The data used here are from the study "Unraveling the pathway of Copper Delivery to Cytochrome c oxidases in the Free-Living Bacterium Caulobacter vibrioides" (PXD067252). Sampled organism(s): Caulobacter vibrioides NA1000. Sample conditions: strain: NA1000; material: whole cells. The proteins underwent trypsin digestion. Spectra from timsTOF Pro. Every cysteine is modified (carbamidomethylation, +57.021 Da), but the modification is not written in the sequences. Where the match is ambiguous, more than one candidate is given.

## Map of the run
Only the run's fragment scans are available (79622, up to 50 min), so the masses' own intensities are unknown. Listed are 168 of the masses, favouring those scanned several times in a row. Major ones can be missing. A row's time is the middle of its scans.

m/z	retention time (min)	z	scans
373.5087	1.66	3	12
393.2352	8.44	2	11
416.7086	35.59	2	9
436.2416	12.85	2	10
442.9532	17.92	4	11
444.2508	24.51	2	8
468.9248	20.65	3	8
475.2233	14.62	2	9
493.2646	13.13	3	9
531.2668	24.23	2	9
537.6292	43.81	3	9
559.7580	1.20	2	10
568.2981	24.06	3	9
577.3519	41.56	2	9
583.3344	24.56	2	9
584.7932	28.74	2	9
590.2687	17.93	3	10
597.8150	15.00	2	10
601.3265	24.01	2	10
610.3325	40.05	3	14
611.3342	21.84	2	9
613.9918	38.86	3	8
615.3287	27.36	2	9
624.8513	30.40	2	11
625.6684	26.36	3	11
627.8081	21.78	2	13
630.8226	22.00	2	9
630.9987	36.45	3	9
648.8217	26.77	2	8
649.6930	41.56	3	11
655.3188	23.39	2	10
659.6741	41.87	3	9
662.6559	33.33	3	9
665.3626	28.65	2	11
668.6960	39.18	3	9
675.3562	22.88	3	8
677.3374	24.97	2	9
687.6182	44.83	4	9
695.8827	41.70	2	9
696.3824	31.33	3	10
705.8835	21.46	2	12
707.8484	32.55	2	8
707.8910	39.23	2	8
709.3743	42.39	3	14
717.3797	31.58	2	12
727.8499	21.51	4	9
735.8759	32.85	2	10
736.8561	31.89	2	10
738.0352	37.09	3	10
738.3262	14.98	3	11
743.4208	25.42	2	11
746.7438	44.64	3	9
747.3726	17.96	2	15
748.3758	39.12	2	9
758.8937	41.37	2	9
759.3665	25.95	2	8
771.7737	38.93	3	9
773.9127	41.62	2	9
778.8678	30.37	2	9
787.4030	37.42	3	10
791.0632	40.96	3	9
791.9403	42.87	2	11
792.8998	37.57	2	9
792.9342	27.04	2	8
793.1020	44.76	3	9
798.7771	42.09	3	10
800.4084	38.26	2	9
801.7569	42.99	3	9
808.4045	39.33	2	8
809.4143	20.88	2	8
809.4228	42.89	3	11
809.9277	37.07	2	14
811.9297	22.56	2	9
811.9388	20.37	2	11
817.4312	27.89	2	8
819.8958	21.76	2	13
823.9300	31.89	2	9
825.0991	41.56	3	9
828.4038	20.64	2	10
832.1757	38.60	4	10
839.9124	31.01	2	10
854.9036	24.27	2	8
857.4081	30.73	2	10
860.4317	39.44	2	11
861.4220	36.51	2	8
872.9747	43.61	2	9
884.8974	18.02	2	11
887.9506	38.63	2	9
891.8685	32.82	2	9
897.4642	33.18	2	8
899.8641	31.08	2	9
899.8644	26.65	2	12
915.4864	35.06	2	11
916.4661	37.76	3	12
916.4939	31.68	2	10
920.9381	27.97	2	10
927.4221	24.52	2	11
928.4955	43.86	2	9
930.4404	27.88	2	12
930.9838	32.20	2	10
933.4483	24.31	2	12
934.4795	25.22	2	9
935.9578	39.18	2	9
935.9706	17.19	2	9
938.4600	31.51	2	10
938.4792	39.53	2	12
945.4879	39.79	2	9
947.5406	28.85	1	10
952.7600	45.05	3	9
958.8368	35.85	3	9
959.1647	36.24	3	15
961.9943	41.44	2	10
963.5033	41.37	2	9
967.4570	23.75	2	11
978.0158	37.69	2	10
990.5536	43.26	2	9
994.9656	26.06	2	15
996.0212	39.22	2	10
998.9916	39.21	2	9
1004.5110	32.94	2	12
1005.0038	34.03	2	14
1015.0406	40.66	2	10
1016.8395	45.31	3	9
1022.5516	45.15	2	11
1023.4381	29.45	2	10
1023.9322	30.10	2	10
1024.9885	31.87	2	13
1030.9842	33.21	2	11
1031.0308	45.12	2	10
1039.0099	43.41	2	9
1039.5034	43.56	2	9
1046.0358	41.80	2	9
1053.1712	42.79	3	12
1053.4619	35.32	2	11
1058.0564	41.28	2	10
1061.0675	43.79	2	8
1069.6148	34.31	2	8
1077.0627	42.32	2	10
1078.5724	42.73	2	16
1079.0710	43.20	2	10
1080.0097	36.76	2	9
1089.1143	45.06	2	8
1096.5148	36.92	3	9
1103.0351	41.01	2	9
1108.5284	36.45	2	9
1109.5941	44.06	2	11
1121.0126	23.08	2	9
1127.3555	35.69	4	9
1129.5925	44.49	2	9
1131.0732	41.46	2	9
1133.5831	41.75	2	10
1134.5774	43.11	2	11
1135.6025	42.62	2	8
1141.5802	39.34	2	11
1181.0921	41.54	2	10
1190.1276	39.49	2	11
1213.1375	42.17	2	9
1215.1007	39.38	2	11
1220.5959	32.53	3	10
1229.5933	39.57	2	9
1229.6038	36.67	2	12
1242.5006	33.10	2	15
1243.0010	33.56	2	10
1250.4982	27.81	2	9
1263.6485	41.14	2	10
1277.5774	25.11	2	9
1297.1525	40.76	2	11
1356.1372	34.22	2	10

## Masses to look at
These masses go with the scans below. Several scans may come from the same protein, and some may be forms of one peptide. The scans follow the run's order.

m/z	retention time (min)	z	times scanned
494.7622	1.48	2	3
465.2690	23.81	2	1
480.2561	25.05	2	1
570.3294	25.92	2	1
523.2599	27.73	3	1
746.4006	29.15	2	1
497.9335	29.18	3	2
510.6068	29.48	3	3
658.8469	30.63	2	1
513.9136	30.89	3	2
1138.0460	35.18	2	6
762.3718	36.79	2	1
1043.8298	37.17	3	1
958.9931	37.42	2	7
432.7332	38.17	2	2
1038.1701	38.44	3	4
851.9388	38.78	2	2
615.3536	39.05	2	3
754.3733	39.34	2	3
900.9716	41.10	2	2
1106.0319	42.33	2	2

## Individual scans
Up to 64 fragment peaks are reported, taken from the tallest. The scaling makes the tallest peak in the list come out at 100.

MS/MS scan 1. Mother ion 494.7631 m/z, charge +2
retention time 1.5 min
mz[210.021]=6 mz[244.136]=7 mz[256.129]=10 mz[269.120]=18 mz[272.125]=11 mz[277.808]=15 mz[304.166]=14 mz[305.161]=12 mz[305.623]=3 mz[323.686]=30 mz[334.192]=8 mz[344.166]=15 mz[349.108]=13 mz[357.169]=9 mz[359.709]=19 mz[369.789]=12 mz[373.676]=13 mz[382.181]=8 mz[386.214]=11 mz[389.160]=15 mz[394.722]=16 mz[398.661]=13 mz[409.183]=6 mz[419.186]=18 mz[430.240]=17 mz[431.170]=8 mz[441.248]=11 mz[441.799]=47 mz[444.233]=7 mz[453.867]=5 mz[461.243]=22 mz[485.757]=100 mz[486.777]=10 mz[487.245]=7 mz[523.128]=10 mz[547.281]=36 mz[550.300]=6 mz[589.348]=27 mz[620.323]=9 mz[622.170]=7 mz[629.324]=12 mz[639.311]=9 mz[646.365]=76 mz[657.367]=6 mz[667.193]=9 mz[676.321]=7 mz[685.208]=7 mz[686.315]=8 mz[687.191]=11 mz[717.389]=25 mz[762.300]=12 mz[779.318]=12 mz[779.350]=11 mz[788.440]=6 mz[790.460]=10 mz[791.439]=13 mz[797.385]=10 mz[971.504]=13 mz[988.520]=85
Likeliest peptide: EAAAGKQTGR - near certain
Protein: Ribonuclease PH (rph, B8GXP2)
Explained peaks: 485.757 = prec-H2O++; 988.520 = prec; 646.365 = y6; 323.686 = y6++; 589.348 = y5; 717.389 = y7; 461.243 = y4; 430.240 = y9++; 394.722 = y8++; 629.324 = y6-NH3; 272.125 = b3; 386.214 = y8-NH3++; 256.129 = b6-NH3++; 797.385 = b9-NH3; 639.311 = b7-NH3; 788.440 = y8

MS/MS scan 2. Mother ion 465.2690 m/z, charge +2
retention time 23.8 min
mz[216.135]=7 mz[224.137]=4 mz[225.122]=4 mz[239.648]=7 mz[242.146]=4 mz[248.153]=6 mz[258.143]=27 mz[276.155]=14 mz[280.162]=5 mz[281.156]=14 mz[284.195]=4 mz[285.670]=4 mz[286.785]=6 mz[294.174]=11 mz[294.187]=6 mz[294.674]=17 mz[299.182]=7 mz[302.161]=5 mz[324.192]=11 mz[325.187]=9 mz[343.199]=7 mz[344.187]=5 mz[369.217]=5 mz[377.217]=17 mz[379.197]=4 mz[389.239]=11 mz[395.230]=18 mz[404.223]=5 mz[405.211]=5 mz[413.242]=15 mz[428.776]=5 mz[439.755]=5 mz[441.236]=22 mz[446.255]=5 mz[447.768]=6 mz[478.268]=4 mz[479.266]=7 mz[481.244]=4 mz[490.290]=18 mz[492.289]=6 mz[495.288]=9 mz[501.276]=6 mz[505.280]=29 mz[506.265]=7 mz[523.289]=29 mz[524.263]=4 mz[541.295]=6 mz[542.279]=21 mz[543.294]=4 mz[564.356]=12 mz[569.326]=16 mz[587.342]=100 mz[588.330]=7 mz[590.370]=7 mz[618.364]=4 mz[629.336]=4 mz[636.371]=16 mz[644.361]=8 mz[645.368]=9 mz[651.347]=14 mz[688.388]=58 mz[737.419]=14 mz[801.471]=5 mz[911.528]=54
Likeliest peptide: QLTPTIEK - near certain
Protein: Thioredoxin (CCNA_00109, A0A0H3C5Z7)
Explained peaks: 587.342 = y5; 688.388 = y6; 523.289 = b5-H2O; 258.143 = y2-H2O; 441.236 = internal-PTIE; 490.290 = y4; 636.371 = b6-H2O; 569.326 = y5-H2O; 413.242 = internal-LTPT; 276.155 = y2; 294.174 = y5++; 389.239 = y3; 325.187 = b3-H2O; 343.199 = b3; 541.295 = b5; 801.471 = y7; 524.263 = b5-NH3; 225.122 = b2-NH3; 242.146 = b2; 224.137 = b2-H2O

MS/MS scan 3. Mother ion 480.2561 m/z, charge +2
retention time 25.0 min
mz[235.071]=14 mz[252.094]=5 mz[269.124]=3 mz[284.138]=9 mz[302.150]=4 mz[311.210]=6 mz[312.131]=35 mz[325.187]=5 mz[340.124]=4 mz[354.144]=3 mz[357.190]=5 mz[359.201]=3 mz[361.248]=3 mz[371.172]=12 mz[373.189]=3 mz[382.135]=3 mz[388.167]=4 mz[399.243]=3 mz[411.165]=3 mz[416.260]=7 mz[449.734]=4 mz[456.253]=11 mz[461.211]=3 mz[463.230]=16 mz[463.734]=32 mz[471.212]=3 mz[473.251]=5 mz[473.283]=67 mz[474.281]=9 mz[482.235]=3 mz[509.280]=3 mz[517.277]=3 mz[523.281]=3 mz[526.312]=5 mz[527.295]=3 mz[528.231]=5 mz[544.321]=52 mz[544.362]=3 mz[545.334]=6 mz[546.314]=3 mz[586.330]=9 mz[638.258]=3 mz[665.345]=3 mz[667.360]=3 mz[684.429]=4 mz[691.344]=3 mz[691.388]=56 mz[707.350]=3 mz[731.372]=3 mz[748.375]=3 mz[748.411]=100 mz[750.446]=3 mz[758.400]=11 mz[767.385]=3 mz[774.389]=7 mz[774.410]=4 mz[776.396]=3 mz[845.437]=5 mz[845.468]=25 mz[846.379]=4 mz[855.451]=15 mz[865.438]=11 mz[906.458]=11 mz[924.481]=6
Likeliest peptide: NPGFAGQLR - near certain
Protein: Thioredoxin (CCNA_00109, A0A0H3C5Z7)
Explained peaks: 748.411 = y7; 473.283 = y4; 691.388 = y6; 544.321 = y5; 845.468 = y8; 456.253 = y4-NH3; 416.260 = y3; 302.150 = internal-PGF; 269.124 = b3; 527.295 = y5-NH3; 767.385 = b8-H2O
Further peaks fit a co-eluting peptide: LAGMINSPR, 2+, precursor 479.76. Ions: 359.201 = y3; 373.189 = b4; 473.251 = y4; 586.330 = y5; 774.389 = y7

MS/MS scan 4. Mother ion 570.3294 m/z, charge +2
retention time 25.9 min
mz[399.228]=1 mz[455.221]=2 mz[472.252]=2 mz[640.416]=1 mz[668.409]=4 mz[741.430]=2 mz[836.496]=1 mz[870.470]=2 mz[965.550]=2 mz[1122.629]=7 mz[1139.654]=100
Likeliest peptide: RLEGLVPAER - very likely
Protein: NlpC/P60 family protein (CCNA_03031, A0A0H3CC60)
Explained peaks: 1139.654 = prec; 668.409 = b6; 741.430 = y7; 965.550 = b9; 472.252 = y4; 455.221 = y4-NH3; 870.470 = y8; 399.228 = b3; 836.496 = b8; 640.416 = a6

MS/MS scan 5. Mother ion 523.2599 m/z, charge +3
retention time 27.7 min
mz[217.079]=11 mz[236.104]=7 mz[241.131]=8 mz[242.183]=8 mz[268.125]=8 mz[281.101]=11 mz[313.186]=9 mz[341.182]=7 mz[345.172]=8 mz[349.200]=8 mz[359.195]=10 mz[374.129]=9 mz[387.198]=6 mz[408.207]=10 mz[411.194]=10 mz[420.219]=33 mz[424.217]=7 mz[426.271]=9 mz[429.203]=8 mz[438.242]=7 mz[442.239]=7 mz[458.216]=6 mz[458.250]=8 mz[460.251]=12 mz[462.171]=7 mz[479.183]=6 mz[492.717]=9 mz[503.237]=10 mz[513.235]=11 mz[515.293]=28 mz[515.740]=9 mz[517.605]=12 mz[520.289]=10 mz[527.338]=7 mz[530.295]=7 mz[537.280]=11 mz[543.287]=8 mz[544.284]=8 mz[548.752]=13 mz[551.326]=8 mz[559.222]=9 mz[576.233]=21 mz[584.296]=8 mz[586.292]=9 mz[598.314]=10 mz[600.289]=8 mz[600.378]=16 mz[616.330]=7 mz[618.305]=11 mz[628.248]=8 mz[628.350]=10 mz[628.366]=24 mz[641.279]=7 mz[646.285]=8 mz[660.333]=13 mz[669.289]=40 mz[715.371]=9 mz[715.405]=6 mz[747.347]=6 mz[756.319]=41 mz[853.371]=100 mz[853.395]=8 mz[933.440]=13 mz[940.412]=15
Likeliest peptide: IKETGVSPSFDEMK - very likely
Protein: LexA repressor (lexA, Q9A724)
Explained peaks: 853.371 = y7; 756.319 = y6; 669.289 = y5; 628.366 = b6; 576.233 = internal-PSFDE; 940.412 = y8; 548.752 = y10++; 349.200 = b7-H2O++; 242.183 = b2; 341.182 = internal-GVSP; 715.405 = b7

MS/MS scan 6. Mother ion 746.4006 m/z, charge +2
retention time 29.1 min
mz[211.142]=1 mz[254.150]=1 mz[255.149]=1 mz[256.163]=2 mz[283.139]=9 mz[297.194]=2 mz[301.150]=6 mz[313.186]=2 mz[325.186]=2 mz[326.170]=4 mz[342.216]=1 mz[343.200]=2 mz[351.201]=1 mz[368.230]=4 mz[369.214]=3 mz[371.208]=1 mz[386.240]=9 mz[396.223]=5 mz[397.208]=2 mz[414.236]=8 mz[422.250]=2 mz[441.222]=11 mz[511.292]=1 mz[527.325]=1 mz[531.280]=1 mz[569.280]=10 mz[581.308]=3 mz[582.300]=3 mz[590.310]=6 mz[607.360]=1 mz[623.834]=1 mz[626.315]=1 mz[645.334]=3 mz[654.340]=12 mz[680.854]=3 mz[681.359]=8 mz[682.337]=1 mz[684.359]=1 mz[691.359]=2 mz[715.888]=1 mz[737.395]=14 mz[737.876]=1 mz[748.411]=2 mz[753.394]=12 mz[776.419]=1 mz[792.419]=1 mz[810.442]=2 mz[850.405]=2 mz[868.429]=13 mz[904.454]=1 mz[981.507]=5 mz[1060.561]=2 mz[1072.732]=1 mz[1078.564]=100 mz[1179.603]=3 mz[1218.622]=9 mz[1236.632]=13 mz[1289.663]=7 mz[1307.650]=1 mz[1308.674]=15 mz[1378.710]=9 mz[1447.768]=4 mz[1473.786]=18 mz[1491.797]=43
Likeliest peptide: IAAGTPIDAIQHER - near certain
Protein: LexA repressor (lexA, Q9A724)
Explained peaks: 1078.564 = y9; 1491.797 = prec; 737.395 = prec-H2O++; 868.429 = y7; 1236.632 = y11; 753.394 = y6; 654.340 = y12++; 441.222 = y3; 569.280 = y4; 1218.622 = y11-H2O; 386.240 = a5; 1378.710 = y13; 414.236 = b5; 1289.663 = y12-H2O; 301.150 = internal-AAGT; 590.310 = y10++; 981.507 = y8; 396.223 = b5-H2O; 326.170 = internal-PID; 581.308 = y10-H2O++; 645.334 = y12-H2O++; 1179.603 = y10; 680.854 = y13-H2O++; 369.214 = internal-GTPI; 256.163 = b3; 850.405 = y7-H2O; 313.186 = b4; 1060.561 = y9-H2O; 397.208 = internal-PIDA; 810.442 = b9; 792.419 = b9-H2O; 737.876 = prec-NH3++; 531.280 = y9-NH3++; 211.142 = internal-PI; 511.292 = b6

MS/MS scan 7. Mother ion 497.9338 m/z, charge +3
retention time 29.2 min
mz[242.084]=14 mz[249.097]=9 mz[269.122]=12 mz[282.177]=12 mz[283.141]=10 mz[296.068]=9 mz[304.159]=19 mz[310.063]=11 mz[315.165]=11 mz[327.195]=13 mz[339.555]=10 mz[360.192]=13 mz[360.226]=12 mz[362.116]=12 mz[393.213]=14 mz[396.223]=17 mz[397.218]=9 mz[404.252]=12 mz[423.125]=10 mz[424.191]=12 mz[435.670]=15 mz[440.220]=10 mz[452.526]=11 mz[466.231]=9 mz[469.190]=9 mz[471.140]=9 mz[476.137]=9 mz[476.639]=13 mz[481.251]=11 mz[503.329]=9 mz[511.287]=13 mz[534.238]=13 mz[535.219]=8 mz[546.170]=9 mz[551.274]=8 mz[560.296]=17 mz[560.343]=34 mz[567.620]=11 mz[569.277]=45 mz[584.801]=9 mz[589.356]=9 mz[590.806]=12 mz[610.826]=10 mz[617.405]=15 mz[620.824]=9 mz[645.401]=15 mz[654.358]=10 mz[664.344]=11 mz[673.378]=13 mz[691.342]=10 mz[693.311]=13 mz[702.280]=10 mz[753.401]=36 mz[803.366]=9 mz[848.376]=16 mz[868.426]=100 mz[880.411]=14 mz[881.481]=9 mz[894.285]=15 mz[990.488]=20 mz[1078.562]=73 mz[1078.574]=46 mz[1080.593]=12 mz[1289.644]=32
The same neutral mass as scan 6, at another charge and at about the same time. Shared peaks include scan 6's b6, y4, y6, y7 and y9.
Likeliest peptide: IAAGTPIDAIQHER - very likely
Protein: LexA repressor (lexA, Q9A724)
Explained peaks: 868.426 = y7; 1078.562 = y9; 569.277 = y4; 753.401 = y6; 304.159 = y2; 396.223 = b5-H2O; 511.287 = b6; 424.191 = y3-NH3

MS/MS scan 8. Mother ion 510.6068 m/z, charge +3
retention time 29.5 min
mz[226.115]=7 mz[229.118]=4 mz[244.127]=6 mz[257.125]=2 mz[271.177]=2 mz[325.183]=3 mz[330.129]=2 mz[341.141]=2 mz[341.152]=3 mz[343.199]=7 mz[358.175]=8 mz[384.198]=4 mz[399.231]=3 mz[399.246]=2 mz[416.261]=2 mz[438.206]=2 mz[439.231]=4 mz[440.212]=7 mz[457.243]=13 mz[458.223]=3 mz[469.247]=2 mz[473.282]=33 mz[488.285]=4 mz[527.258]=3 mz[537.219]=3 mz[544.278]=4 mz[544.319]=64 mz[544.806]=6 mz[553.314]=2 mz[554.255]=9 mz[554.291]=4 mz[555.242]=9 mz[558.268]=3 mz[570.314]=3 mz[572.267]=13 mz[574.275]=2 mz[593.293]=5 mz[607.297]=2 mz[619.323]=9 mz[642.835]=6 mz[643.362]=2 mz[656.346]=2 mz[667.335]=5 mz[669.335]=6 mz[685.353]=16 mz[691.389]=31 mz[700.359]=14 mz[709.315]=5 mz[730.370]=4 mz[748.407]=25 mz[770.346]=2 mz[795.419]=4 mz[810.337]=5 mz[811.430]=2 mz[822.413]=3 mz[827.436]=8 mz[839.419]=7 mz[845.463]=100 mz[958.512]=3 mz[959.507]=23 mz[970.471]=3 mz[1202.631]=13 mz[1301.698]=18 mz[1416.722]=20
Compared with scan 3, this peptide measures about 570.30 Da heavier. The peaks in common include that scan's y3, y4, y5, y6, y7 and y8. Moved by the same mass: that scan's b3 to 839.419 (b8 here).
Likeliest peptide: IDVDKNPGFAGQLR - near certain
Protein: Thioredoxin (CCNA_00109, A0A0H3C5Z7)
Explained peaks: 845.463 = y8; 544.319 = y5; 473.282 = y4; 691.389 = y6; 748.407 = y7; 959.507 = y9; 1416.722 = y13; 1301.698 = y12; 685.353 = b6; 700.359 = y13-NH3++; 1202.631 = y11; 457.243 = internal-VDKN; 358.175 = internal-DKN; 839.419 = b8; 343.199 = internal-VDK; 642.835 = y12-NH3++; 244.127 = internal-DK; 667.335 = b6-H2O; 229.118 = b2; 458.223 = internal-DVDK; 399.231 = y3-NH3; 558.268 = internal-PGFAGQ; 330.129 = internal-DVD; 271.177 = y2-NH3; 416.261 = y3; 257.125 = internal-AGQ; 811.430 = a8

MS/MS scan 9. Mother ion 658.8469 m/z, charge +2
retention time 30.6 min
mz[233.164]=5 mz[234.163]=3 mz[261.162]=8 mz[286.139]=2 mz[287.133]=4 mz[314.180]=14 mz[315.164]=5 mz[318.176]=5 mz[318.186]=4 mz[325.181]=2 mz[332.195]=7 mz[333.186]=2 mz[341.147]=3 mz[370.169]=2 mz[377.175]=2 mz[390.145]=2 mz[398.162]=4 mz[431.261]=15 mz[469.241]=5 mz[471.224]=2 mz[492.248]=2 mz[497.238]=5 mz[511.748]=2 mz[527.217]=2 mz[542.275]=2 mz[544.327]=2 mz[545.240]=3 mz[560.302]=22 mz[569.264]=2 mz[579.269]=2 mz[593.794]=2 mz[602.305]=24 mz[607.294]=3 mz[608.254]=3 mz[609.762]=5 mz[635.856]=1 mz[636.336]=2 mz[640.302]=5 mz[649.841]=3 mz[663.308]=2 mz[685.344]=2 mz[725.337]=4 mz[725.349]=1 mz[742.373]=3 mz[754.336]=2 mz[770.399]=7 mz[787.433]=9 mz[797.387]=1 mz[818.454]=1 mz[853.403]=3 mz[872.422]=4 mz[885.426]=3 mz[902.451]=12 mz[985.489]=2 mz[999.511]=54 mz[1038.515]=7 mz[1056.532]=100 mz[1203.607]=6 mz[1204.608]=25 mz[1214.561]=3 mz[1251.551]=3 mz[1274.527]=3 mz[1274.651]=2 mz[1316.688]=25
Likeliest peptide: IFGPDQVEVQGK - near certain
Protein: LexA repressor (lexA, Q9A724)
Explained peaks: 1056.532 = y10; 999.511 = y9; 1316.688 = prec; 602.305 = y11++; 560.302 = y5; 431.261 = y4; 314.180 = y3-H2O; 902.451 = y8; 787.433 = y7; 261.162 = b2; 1038.515 = y10-H2O; 770.399 = y7-NH3; 332.195 = y3; 1203.607 = y11; 640.302 = b6-H2O; 315.164 = y3-NH3; 233.164 = a2; 318.186 = b3; 341.147 = internal-PDQ; 885.426 = y8-NH3; 649.841 = prec-H2O++; 985.489 = b9; 593.794 = y11-NH3++

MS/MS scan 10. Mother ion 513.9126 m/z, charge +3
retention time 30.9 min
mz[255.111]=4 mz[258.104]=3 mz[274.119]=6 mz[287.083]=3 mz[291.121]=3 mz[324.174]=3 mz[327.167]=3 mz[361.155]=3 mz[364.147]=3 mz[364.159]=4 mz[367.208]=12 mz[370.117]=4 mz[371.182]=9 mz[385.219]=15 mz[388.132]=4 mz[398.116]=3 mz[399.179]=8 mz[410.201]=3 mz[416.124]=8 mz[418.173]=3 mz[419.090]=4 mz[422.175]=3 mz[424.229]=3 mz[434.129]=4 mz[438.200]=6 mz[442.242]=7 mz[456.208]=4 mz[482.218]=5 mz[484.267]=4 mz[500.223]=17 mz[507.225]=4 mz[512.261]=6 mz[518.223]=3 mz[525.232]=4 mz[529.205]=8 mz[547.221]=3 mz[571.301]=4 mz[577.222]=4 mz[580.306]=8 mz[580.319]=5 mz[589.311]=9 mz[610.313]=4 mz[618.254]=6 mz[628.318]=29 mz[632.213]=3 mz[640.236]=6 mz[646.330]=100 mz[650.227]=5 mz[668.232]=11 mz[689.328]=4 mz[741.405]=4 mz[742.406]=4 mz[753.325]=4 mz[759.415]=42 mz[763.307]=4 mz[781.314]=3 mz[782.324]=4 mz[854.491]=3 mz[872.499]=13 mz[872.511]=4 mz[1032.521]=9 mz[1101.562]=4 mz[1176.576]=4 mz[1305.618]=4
Likeliest peptide: YAEGSCLIGFGHTK - near certain
Protein: Ribonuclease PH (rph, B8GXP2)
Explained peaks: 646.330 = y6; 759.415 = y7; 628.318 = y6-H2O; 385.219 = y3; 872.499 = y8; 367.208 = y3-H2O; 668.232 = b6; 589.311 = y5; 1032.521 = y9; 399.179 = internal-GFGH; 442.242 = y4; 640.236 = a6; 274.119 = internal-CL; 650.227 = b6-H2O; 753.325 = a7; 1305.618 = y12; 763.307 = b7-H2O; 571.301 = y5-H2O; 741.405 = y7-H2O; 1101.562 = y10-H2O; 1176.576 = y11; 424.229 = y4-H2O; 361.155 = internal-SCL; 781.314 = b7; 418.173 = internal-GSCL; 364.147 = b3; 854.491 = y8-H2O

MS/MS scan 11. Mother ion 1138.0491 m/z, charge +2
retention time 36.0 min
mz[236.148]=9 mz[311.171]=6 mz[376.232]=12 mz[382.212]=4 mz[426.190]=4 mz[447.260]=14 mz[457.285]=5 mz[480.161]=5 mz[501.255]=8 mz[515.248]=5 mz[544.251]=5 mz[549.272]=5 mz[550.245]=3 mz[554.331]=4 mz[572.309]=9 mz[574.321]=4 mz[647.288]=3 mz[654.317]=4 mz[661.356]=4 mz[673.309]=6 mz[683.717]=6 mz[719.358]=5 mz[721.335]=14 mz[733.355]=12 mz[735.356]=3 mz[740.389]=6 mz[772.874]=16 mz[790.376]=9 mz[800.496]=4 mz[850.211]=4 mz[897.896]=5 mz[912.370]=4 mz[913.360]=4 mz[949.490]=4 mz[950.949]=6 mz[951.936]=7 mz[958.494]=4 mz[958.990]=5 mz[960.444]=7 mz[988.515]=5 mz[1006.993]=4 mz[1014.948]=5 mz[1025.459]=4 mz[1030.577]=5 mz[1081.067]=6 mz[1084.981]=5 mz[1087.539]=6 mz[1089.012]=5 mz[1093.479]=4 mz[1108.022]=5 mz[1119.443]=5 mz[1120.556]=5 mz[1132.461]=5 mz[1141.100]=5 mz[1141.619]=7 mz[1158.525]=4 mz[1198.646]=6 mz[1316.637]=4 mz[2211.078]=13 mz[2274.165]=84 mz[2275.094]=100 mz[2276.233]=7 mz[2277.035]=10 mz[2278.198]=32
Likeliest peptide: VYLANGDPEGAAEVVAM(+15.99)APADAK - very likely
Protein: Thioredoxin (CCNA_00109, A0A0H3C5Z7)
Explained peaks: 2275.094 = prec; 447.260 = b4; 733.355 = b7; 790.376 = y8; 572.309 = y6; 988.515 = y10; 1006.993 = y21++; 1158.525 = b12; 1316.637 = y14

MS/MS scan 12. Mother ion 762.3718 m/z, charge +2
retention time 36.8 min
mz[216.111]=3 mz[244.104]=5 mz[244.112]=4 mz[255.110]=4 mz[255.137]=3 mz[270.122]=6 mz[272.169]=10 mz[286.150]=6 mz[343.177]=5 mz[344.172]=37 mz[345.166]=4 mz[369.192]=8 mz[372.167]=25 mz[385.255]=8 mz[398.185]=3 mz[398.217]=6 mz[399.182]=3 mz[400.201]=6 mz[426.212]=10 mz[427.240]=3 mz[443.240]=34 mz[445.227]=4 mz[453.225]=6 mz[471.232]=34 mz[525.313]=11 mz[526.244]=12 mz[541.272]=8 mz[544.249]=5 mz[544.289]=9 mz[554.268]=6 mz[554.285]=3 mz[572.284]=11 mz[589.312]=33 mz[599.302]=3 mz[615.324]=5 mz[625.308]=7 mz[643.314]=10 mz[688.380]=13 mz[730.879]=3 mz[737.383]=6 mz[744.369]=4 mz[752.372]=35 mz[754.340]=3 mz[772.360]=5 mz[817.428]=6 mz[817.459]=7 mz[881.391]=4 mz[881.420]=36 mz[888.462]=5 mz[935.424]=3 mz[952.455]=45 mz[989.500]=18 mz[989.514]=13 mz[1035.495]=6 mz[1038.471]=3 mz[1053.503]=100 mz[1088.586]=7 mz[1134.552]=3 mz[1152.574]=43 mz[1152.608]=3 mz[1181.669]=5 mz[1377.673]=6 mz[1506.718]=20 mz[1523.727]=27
Likeliest peptide: GAGWVTAEYGM(+15.99)LPR - near certain
Protein: Ribonuclease PH (rph, B8GXP2)
Explained peaks: 1053.503 = y9; 952.455 = y8; 1152.574 = y10; 344.172 = a4; 881.420 = y7; 752.372 = y6; 443.240 = a5; 471.232 = b5; 589.312 = y5; 1523.727 = prec; 372.167 = b4; 989.500 = y9-CH4SO; 688.380 = y6-CH4SO; 572.284 = b6; 525.313 = y5-CH4SO; 643.314 = b7; 272.169 = y2; 544.289 = a6; 385.255 = y3; 625.308 = b7-H2O; 554.268 = b6-H2O; 1377.673 = y12-H2O; 1035.495 = y9-H2O; 453.225 = b5-H2O; 772.360 = b8; 343.177 = internal-GWV; 615.324 = a7; 888.462 = y8-CH4SO; 744.369 = a8; 1134.552 = y10-H2O; 935.424 = b9; 754.340 = b8-H2O

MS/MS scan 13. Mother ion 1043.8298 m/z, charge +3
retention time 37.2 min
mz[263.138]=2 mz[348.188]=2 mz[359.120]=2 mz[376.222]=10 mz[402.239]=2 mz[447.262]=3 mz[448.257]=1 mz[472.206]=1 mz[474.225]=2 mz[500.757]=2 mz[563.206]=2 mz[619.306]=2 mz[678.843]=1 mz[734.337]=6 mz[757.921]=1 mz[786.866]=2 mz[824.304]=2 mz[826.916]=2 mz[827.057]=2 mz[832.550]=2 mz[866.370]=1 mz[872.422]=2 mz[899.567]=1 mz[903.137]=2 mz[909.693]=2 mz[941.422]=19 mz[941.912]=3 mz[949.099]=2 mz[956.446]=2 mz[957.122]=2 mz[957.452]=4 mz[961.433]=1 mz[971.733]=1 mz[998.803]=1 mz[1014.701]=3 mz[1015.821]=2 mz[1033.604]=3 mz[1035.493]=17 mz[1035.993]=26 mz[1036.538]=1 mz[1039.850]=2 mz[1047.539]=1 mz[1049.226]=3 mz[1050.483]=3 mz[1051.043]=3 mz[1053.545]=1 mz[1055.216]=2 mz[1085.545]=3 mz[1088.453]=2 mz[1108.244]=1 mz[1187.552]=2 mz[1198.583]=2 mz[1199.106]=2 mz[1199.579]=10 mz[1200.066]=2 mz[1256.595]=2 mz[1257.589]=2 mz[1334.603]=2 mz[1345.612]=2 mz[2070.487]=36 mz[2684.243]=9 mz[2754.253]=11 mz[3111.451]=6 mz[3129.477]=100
Likeliest peptide: VYLAN(+0.98)GDPEGAAEVVAM(+15.99)APADAKDPDLDAAR - very likely
Protein: Thioredoxin (CCNA_00109, A0A0H3C5Z7)
Explained peaks: 3129.477 = prec; 2754.253 = y28; 376.222 = b3; 734.337 = b7; 447.262 = b4; 1085.545 = y22++; 1198.583 = y24++; 786.866 = y15++; 872.422 = y8; 500.757 = y9++; 956.446 = y29+++; 1257.589 = y12; 263.138 = b2; 619.306 = b6; 1053.545 = y10-H2O

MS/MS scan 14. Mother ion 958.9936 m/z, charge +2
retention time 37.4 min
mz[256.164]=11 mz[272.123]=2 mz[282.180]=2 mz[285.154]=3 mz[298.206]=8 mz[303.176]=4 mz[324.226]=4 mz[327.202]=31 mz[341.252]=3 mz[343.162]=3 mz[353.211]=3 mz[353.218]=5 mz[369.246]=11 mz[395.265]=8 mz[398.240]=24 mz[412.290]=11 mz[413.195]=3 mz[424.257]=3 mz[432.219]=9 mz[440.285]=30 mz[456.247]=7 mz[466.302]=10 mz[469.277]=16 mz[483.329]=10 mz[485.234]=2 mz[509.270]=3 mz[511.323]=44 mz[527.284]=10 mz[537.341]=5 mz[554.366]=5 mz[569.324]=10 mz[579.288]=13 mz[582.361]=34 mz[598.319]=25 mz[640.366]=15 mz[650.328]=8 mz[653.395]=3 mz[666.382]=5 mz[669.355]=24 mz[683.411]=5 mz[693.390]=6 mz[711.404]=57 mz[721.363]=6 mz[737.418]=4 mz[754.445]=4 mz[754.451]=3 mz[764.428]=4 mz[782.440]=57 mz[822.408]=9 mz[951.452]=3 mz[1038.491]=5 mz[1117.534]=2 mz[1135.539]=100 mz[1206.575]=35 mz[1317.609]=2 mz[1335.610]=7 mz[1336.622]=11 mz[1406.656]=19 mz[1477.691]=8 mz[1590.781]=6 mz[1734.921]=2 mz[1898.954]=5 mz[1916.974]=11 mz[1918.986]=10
Likeliest peptide: AALALAAEAPSETAAFEQR - near certain
Protein: Thioredoxin (CCNA_00109, A0A0H3C5Z7)
Explained peaks: 1135.539 = y10; 782.440 = b9; 711.404 = b8; 511.323 = b6; 1206.575 = y11; 582.361 = b7; 327.202 = b4; 440.285 = b5; 1406.656 = y13; 579.288 = y4; 1916.974 = prec; 412.290 = a5; 256.164 = b3; 1336.622 = y12 isotope; 483.329 = a6; 432.219 = y3; 822.408 = y7; 1477.691 = y14; 650.328 = y5; 1335.610 = y12; 721.363 = y6; 1590.781 = y15; 693.390 = b8-H2O; 554.366 = a7; 683.411 = a8; 1038.491 = y9; 764.428 = b9-H2O; 303.176 = y2; 754.445 = a9; 951.452 = y8; 343.162 = internal-AAEA; 1117.534 = y10-H2O; 272.123 = internal-AAE; 1317.609 = y12-H2O

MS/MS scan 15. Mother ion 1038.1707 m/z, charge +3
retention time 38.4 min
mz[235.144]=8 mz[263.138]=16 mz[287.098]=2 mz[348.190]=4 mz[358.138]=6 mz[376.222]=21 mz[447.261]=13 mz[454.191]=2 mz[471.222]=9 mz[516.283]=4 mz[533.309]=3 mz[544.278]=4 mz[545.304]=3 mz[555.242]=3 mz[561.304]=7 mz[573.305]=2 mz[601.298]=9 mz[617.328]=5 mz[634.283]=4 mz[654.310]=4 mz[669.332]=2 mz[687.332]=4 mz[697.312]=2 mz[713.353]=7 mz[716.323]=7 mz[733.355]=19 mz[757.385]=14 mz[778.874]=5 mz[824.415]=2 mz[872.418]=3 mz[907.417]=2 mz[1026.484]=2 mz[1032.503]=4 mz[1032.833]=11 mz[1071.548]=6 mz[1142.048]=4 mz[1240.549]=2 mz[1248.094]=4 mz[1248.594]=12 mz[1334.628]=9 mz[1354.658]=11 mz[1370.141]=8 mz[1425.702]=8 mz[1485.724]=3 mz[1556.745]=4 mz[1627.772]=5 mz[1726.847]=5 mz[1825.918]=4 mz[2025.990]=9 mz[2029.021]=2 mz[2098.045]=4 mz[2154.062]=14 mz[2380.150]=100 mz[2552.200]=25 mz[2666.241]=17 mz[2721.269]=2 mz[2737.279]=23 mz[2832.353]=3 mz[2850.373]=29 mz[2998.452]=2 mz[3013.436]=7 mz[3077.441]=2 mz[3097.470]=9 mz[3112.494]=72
Against scan 13, the neutral mass is about 16.98 Da lighter. Shared peaks include that scan's b2, b3, b4 and y8. Shifted by that mass: that scan's y28 to 2737.279.
Likeliest peptide: VYLANGDPEGAAEVVAMAPADAKDPDLDAAR - near certain
Protein: Thioredoxin (CCNA_00109, A0A0H3C5Z7)
Explained peaks: 2380.150 = y24; 3112.494 = prec; 2850.373 = y29; 2552.200 = y26; 2737.279 = y28; 376.222 = b3; 733.355 = b7; 2666.241 = y27; 263.138 = b2; 757.385 = y7; 2154.062 = y22; 447.261 = b4; 1354.658 = y13; 1032.833 = prec-NH3+++ isotope; 2025.990 = y20; 601.298 = b6-NH3; 235.144 = a2; 1425.702 = y14; 716.323 = b7-NH3; 3013.436 = y30; 713.353 = y14++; 561.304 = b5; 358.138 = internal-ANGD; 1071.548 = y10; 778.874 = y15++; 1627.772 = y16; 1726.847 = y17; 544.278 = b5-NH3; 1556.745 = b16; 1825.918 = y18; 348.190 = internal-YLA; 1032.503 = prec-NH3+++; 1142.048 = y23++; 1248.094 = y25++; 533.309 = a5; 545.304 = y5; 872.418 = y8; 1485.724 = b15; 2832.353 = y29-H2O; 555.242 = internal-PEGAAE; 287.098 = internal-NGD

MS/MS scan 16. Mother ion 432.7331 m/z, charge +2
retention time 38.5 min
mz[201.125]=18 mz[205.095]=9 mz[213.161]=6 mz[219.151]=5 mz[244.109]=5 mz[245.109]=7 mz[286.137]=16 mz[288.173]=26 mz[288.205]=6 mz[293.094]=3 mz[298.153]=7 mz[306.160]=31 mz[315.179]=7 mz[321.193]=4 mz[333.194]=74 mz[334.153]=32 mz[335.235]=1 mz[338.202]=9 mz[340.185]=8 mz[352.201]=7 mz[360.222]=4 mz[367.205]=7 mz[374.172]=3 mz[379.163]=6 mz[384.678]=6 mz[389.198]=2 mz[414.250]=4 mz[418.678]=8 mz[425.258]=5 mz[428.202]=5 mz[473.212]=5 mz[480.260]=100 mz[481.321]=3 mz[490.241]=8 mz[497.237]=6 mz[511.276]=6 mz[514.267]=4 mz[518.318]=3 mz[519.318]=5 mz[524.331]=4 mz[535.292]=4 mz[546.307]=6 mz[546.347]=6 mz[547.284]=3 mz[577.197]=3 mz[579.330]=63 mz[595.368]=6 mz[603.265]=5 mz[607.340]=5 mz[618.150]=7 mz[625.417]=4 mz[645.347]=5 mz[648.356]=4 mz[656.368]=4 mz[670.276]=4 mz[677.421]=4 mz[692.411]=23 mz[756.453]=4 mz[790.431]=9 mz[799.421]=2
Likeliest peptide: GDLVFWK - very likely
Protein: NlpC/P60 family protein (CCNA_03031, A0A0H3CC60)
Explained peaks: 480.260 = y3; 333.194 = y2; 579.330 = y4; 334.153 = internal-FW; 306.160 = internal-FW-CO; 692.411 = y5; 286.137 = b3; 338.202 = y5-NH3++; 315.179 = y2-H2O; 546.307 = internal-LVFW; 213.161 = internal-LV; 514.267 = b5-H2O

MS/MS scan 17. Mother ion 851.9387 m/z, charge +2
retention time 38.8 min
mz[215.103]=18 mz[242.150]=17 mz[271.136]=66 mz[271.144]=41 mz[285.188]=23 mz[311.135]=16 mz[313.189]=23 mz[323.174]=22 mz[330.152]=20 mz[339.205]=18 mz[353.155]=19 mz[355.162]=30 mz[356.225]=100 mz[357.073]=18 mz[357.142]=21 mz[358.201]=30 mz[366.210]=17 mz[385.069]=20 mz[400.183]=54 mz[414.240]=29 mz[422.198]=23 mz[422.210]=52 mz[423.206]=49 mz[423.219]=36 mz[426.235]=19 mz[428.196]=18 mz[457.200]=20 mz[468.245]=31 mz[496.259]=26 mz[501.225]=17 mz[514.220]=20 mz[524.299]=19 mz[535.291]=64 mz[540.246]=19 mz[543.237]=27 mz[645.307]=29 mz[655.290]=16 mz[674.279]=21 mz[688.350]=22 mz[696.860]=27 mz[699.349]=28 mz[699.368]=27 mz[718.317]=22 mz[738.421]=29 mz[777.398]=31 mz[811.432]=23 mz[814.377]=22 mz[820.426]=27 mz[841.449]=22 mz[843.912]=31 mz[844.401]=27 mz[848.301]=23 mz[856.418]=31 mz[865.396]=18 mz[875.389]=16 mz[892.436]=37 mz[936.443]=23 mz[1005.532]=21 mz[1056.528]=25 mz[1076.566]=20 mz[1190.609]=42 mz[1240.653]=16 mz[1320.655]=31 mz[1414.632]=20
Likeliest peptide: LAGAAEGGALDEIIAM(+15.99)GK - very likely
Protein: Thioredoxin (CCNA_00109, A0A0H3C5Z7)
Explained peaks: 535.291 = y5; 422.210 = y4; 1190.609 = y12; 892.436 = y8; 811.432 = b10; 313.189 = b4; 1005.532 = y9; 1076.566 = y10; 242.150 = b3; 366.210 = b5-H2O

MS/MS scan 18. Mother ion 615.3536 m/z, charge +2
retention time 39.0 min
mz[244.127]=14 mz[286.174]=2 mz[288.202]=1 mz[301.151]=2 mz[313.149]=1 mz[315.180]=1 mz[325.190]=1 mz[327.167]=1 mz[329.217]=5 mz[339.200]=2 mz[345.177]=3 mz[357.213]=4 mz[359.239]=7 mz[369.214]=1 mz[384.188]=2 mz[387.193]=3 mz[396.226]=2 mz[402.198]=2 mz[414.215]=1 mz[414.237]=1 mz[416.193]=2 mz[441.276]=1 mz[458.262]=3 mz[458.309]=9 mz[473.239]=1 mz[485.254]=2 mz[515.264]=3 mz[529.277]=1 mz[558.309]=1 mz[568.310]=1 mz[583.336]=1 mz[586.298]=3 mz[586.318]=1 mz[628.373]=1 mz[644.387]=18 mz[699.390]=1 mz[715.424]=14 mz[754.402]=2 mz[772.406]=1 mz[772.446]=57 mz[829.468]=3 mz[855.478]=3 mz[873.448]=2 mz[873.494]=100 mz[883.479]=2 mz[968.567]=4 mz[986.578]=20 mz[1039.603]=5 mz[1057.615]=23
Likeliest peptide: TAAITGAWVALR - near certain
Protein: Ribonuclease PH (rph, B8GXP2)
Explained peaks: 873.494 = y8; 772.446 = y7; 1057.615 = y10; 986.578 = y9; 644.387 = y5; 715.424 = y6; 244.127 = b3; 458.309 = y4; 359.239 = y3; 1039.603 = y10-H2O; 329.217 = a4; 357.213 = b4; 968.567 = y9-H2O; 855.478 = y8-H2O; 458.262 = b5; 416.193 = internal-TGAW; 339.200 = b4-H2O; 286.174 = internal-AIT; 288.202 = y2; 586.318 = b7; 414.215 = internal-GAWV; 568.310 = b7-H2O

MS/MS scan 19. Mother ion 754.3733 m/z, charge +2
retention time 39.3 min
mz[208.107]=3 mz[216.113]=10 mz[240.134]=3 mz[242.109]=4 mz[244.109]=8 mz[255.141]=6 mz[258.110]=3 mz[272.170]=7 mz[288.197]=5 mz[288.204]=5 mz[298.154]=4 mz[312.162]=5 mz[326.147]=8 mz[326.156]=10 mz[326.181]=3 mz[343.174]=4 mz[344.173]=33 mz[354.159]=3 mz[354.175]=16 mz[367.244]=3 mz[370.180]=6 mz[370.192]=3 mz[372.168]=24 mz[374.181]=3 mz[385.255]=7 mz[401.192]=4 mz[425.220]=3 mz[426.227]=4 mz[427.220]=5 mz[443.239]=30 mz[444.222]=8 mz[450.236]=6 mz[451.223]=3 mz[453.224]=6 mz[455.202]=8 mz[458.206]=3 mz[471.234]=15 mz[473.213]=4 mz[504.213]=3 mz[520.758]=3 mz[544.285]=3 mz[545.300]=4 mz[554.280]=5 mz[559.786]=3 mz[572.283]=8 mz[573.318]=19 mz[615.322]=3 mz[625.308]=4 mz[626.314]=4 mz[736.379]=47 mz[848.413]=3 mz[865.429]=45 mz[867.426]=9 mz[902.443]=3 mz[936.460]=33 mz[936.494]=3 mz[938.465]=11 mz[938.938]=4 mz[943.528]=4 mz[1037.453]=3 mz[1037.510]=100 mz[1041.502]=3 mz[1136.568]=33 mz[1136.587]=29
Against scan 12, this peptide measures about 16.00 Da lighter. Shared peaks include scan 12's b4, b5, b6, y2 and y3. Shifted by that mass: that scan's y5 to 573.318, y6 to 736.379, y7 to 865.429, y8 to 936.460, y9 to 1037.510.
Likeliest peptide: GAGWVTAEYGMLPR - near certain
Protein: Ribonuclease PH (rph, B8GXP2)
Explained peaks: 1037.510 = y9; 736.379 = y6; 865.429 = y7; 344.173 = a4; 1136.568 = y10; 936.460 = y8; 443.239 = a5; 372.168 = b4; 573.318 = y5; 471.234 = b5; 216.113 = internal-GW-CO; 444.222 = internal-GWVT; 572.283 = b6; 244.109 = internal-GW; 272.170 = y2; 385.255 = y3; 255.141 = y2-NH3; 453.224 = b5-H2O; 343.174 = internal-GWV; 625.308 = b7-H2O; 559.786 = y10-H2O++; 354.159 = b4-H2O; 544.285 = a6; 367.244 = y3-H2O

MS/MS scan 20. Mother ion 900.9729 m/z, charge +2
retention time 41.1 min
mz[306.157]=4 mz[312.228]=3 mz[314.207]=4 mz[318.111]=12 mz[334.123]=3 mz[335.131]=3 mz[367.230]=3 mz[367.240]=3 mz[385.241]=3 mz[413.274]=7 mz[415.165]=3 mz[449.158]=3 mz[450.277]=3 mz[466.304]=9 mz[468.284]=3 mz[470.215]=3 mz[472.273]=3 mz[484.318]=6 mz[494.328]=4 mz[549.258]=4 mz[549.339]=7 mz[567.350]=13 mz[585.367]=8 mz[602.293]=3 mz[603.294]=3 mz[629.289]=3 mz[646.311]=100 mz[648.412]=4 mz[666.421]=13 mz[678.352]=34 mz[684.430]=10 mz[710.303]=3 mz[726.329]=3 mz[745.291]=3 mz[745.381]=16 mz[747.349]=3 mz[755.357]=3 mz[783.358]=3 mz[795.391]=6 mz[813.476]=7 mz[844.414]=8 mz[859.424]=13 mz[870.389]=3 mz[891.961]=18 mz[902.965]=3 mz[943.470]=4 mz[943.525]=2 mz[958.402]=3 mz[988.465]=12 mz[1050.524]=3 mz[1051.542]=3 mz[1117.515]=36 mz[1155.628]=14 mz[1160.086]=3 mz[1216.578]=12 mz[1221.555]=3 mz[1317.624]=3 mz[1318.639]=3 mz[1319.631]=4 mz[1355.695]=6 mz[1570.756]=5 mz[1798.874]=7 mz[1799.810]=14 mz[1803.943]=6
Likeliest peptide: VLVTATVEENVPGWMR - near certain
Protein: Ribonuclease PH (rph, B8GXP2)
Explained peaks: 646.311 = y5; 1117.515 = y9; 891.961 = prec-H2O++; 745.381 = y6; 1155.628 = b11; 567.350 = b6-H2O; 859.424 = y7; 666.421 = b7-H2O; 988.465 = y8; 1216.578 = y10; 684.430 = b7; 466.304 = b5-H2O; 585.367 = b6; 813.476 = b8; 413.274 = b4; 484.318 = b5; 1570.756 = y14-H2O; 306.157 = y2; 314.207 = internal-LVT; 549.258 = y4; 1317.624 = y11; 629.289 = y5-NH3; 312.228 = b3

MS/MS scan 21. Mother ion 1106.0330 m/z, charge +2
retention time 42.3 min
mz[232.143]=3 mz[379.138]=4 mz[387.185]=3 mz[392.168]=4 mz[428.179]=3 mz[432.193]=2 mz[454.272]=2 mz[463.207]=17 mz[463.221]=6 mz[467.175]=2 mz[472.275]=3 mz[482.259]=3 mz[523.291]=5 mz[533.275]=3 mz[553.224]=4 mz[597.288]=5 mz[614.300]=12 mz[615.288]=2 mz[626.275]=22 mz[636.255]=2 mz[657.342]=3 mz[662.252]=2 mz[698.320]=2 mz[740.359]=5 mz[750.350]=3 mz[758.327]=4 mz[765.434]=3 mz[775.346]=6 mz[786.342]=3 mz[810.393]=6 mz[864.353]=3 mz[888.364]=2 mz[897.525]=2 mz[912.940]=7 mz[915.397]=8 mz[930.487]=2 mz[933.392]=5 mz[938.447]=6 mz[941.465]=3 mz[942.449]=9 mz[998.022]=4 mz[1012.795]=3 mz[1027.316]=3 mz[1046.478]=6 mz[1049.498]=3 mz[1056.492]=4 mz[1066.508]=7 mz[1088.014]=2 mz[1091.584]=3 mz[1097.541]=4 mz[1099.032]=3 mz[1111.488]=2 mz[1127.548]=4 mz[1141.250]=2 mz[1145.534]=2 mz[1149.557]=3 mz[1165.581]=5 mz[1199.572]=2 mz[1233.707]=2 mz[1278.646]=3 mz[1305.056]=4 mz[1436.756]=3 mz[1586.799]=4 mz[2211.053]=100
Likeliest peptide: ESLGLDCSALVQQALYACGR - near certain
Protein: NlpC/P60 family protein (CCNA_03031, A0A0H3CC60)
Explained peaks: 2211.053 = prec; 626.275 = y5; 463.207 = y4; 915.397 = b9-H2O; 1066.508 = y9; 912.940 = y16++; 810.393 = y7; 1046.478 = b10; 938.447 = y8; 933.392 = b9; 597.288 = b6-H2O; 1165.581 = y10; 392.168 = y3; 1127.548 = b11-H2O; 482.259 = b5-H2O; 1278.646 = y11; 941.465 = y17++; 1049.498 = y9-NH3; 1436.756 = y13; 387.185 = b4; 232.143 = y2; 432.193 = internal-CSAL; 615.288 = b6; 1145.534 = b11

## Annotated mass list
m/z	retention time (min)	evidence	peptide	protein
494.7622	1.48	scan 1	EAAAGKQTGR	rph
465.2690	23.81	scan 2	QLTPTIEK	Thioredoxin (A0A0H3C5Z7)
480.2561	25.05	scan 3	NPGFAGQLR	Thioredoxin (A0A0H3C5Z7)
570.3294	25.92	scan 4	RLEGLVPAER	NlpC/P60 family protein (A0A0H3CC60)
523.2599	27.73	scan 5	IKETGVSPSFDEMK	lexA
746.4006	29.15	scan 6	IAAGTPIDAIQHER	lexA
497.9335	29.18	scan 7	IAAGTPIDAIQHER	lexA
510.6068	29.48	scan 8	IDVDKNPGFAGQLR	Thioredoxin (A0A0H3C5Z7)
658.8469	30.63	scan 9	IFGPDQVEVQGK	lexA
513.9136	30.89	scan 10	YAEGSCLIGFGHTK	rph
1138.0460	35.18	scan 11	VYLANGDPEGAAEVVAM(+15.99)APADAK	Thioredoxin (A0A0H3C5Z7)
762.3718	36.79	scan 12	GAGWVTAEYGM(+15.99)LPR	rph
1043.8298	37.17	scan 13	VYLAN(+0.98)GDPEGAAEVVAM(+15.99)APADAKDPDLDAAR	Thioredoxin (A0A0H3C5Z7)
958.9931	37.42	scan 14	AALALAAEAPSETAAFEQR	Thioredoxin (A0A0H3C5Z7)
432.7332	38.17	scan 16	GDLVFWK	NlpC/P60 family protein (A0A0H3CC60)
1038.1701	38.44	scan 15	VYLANGDPEGAAEVVAMAPADAKDPDLDAAR	Thioredoxin (A0A0H3C5Z7)
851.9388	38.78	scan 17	LAGAAEGGALDEIIAM(+15.99)GK	Thioredoxin (A0A0H3C5Z7)
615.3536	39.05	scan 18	TAAITGAWVALR	rph
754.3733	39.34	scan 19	GAGWVTAEYGMLPR	rph
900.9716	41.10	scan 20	VLVTATVEENVPGWMR	rph
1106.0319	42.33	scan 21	ESLGLDCSALVQQALYACGR	NlpC/P60 family protein (A0A0H3CC60)

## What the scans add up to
- Scans 1, 10, 12, 18, 19 and 20: 5 peptides of Ribonuclease PH (rph, B8GXP2). These scans cover residues 23-52, 55-68, 77-86 and 127-138 of its 238 residues.
- Scans 2, 3, 8, 11, 13, 14, 15 and 17: 7 peptides of Thioredoxin (CCNA_00109, A0A0H3C5Z7). These scans cover residues 52-59, 73-86, 121-138 and 173-222 of its 299 residues.
- Scans 4, 16 and 21: 3 peptides of NlpC/P60 family protein (CCNA_03031, A0A0H3CC60). These scans cover residues 19-28, 182-201 and 225-231 of its 279 residues.
- Scans 5, 6, 7 and 9: 3 peptides of LexA repressor (lexA, Q9A724). These scans cover residues 17-30, 118-131 and 214-225 of its 234 residues.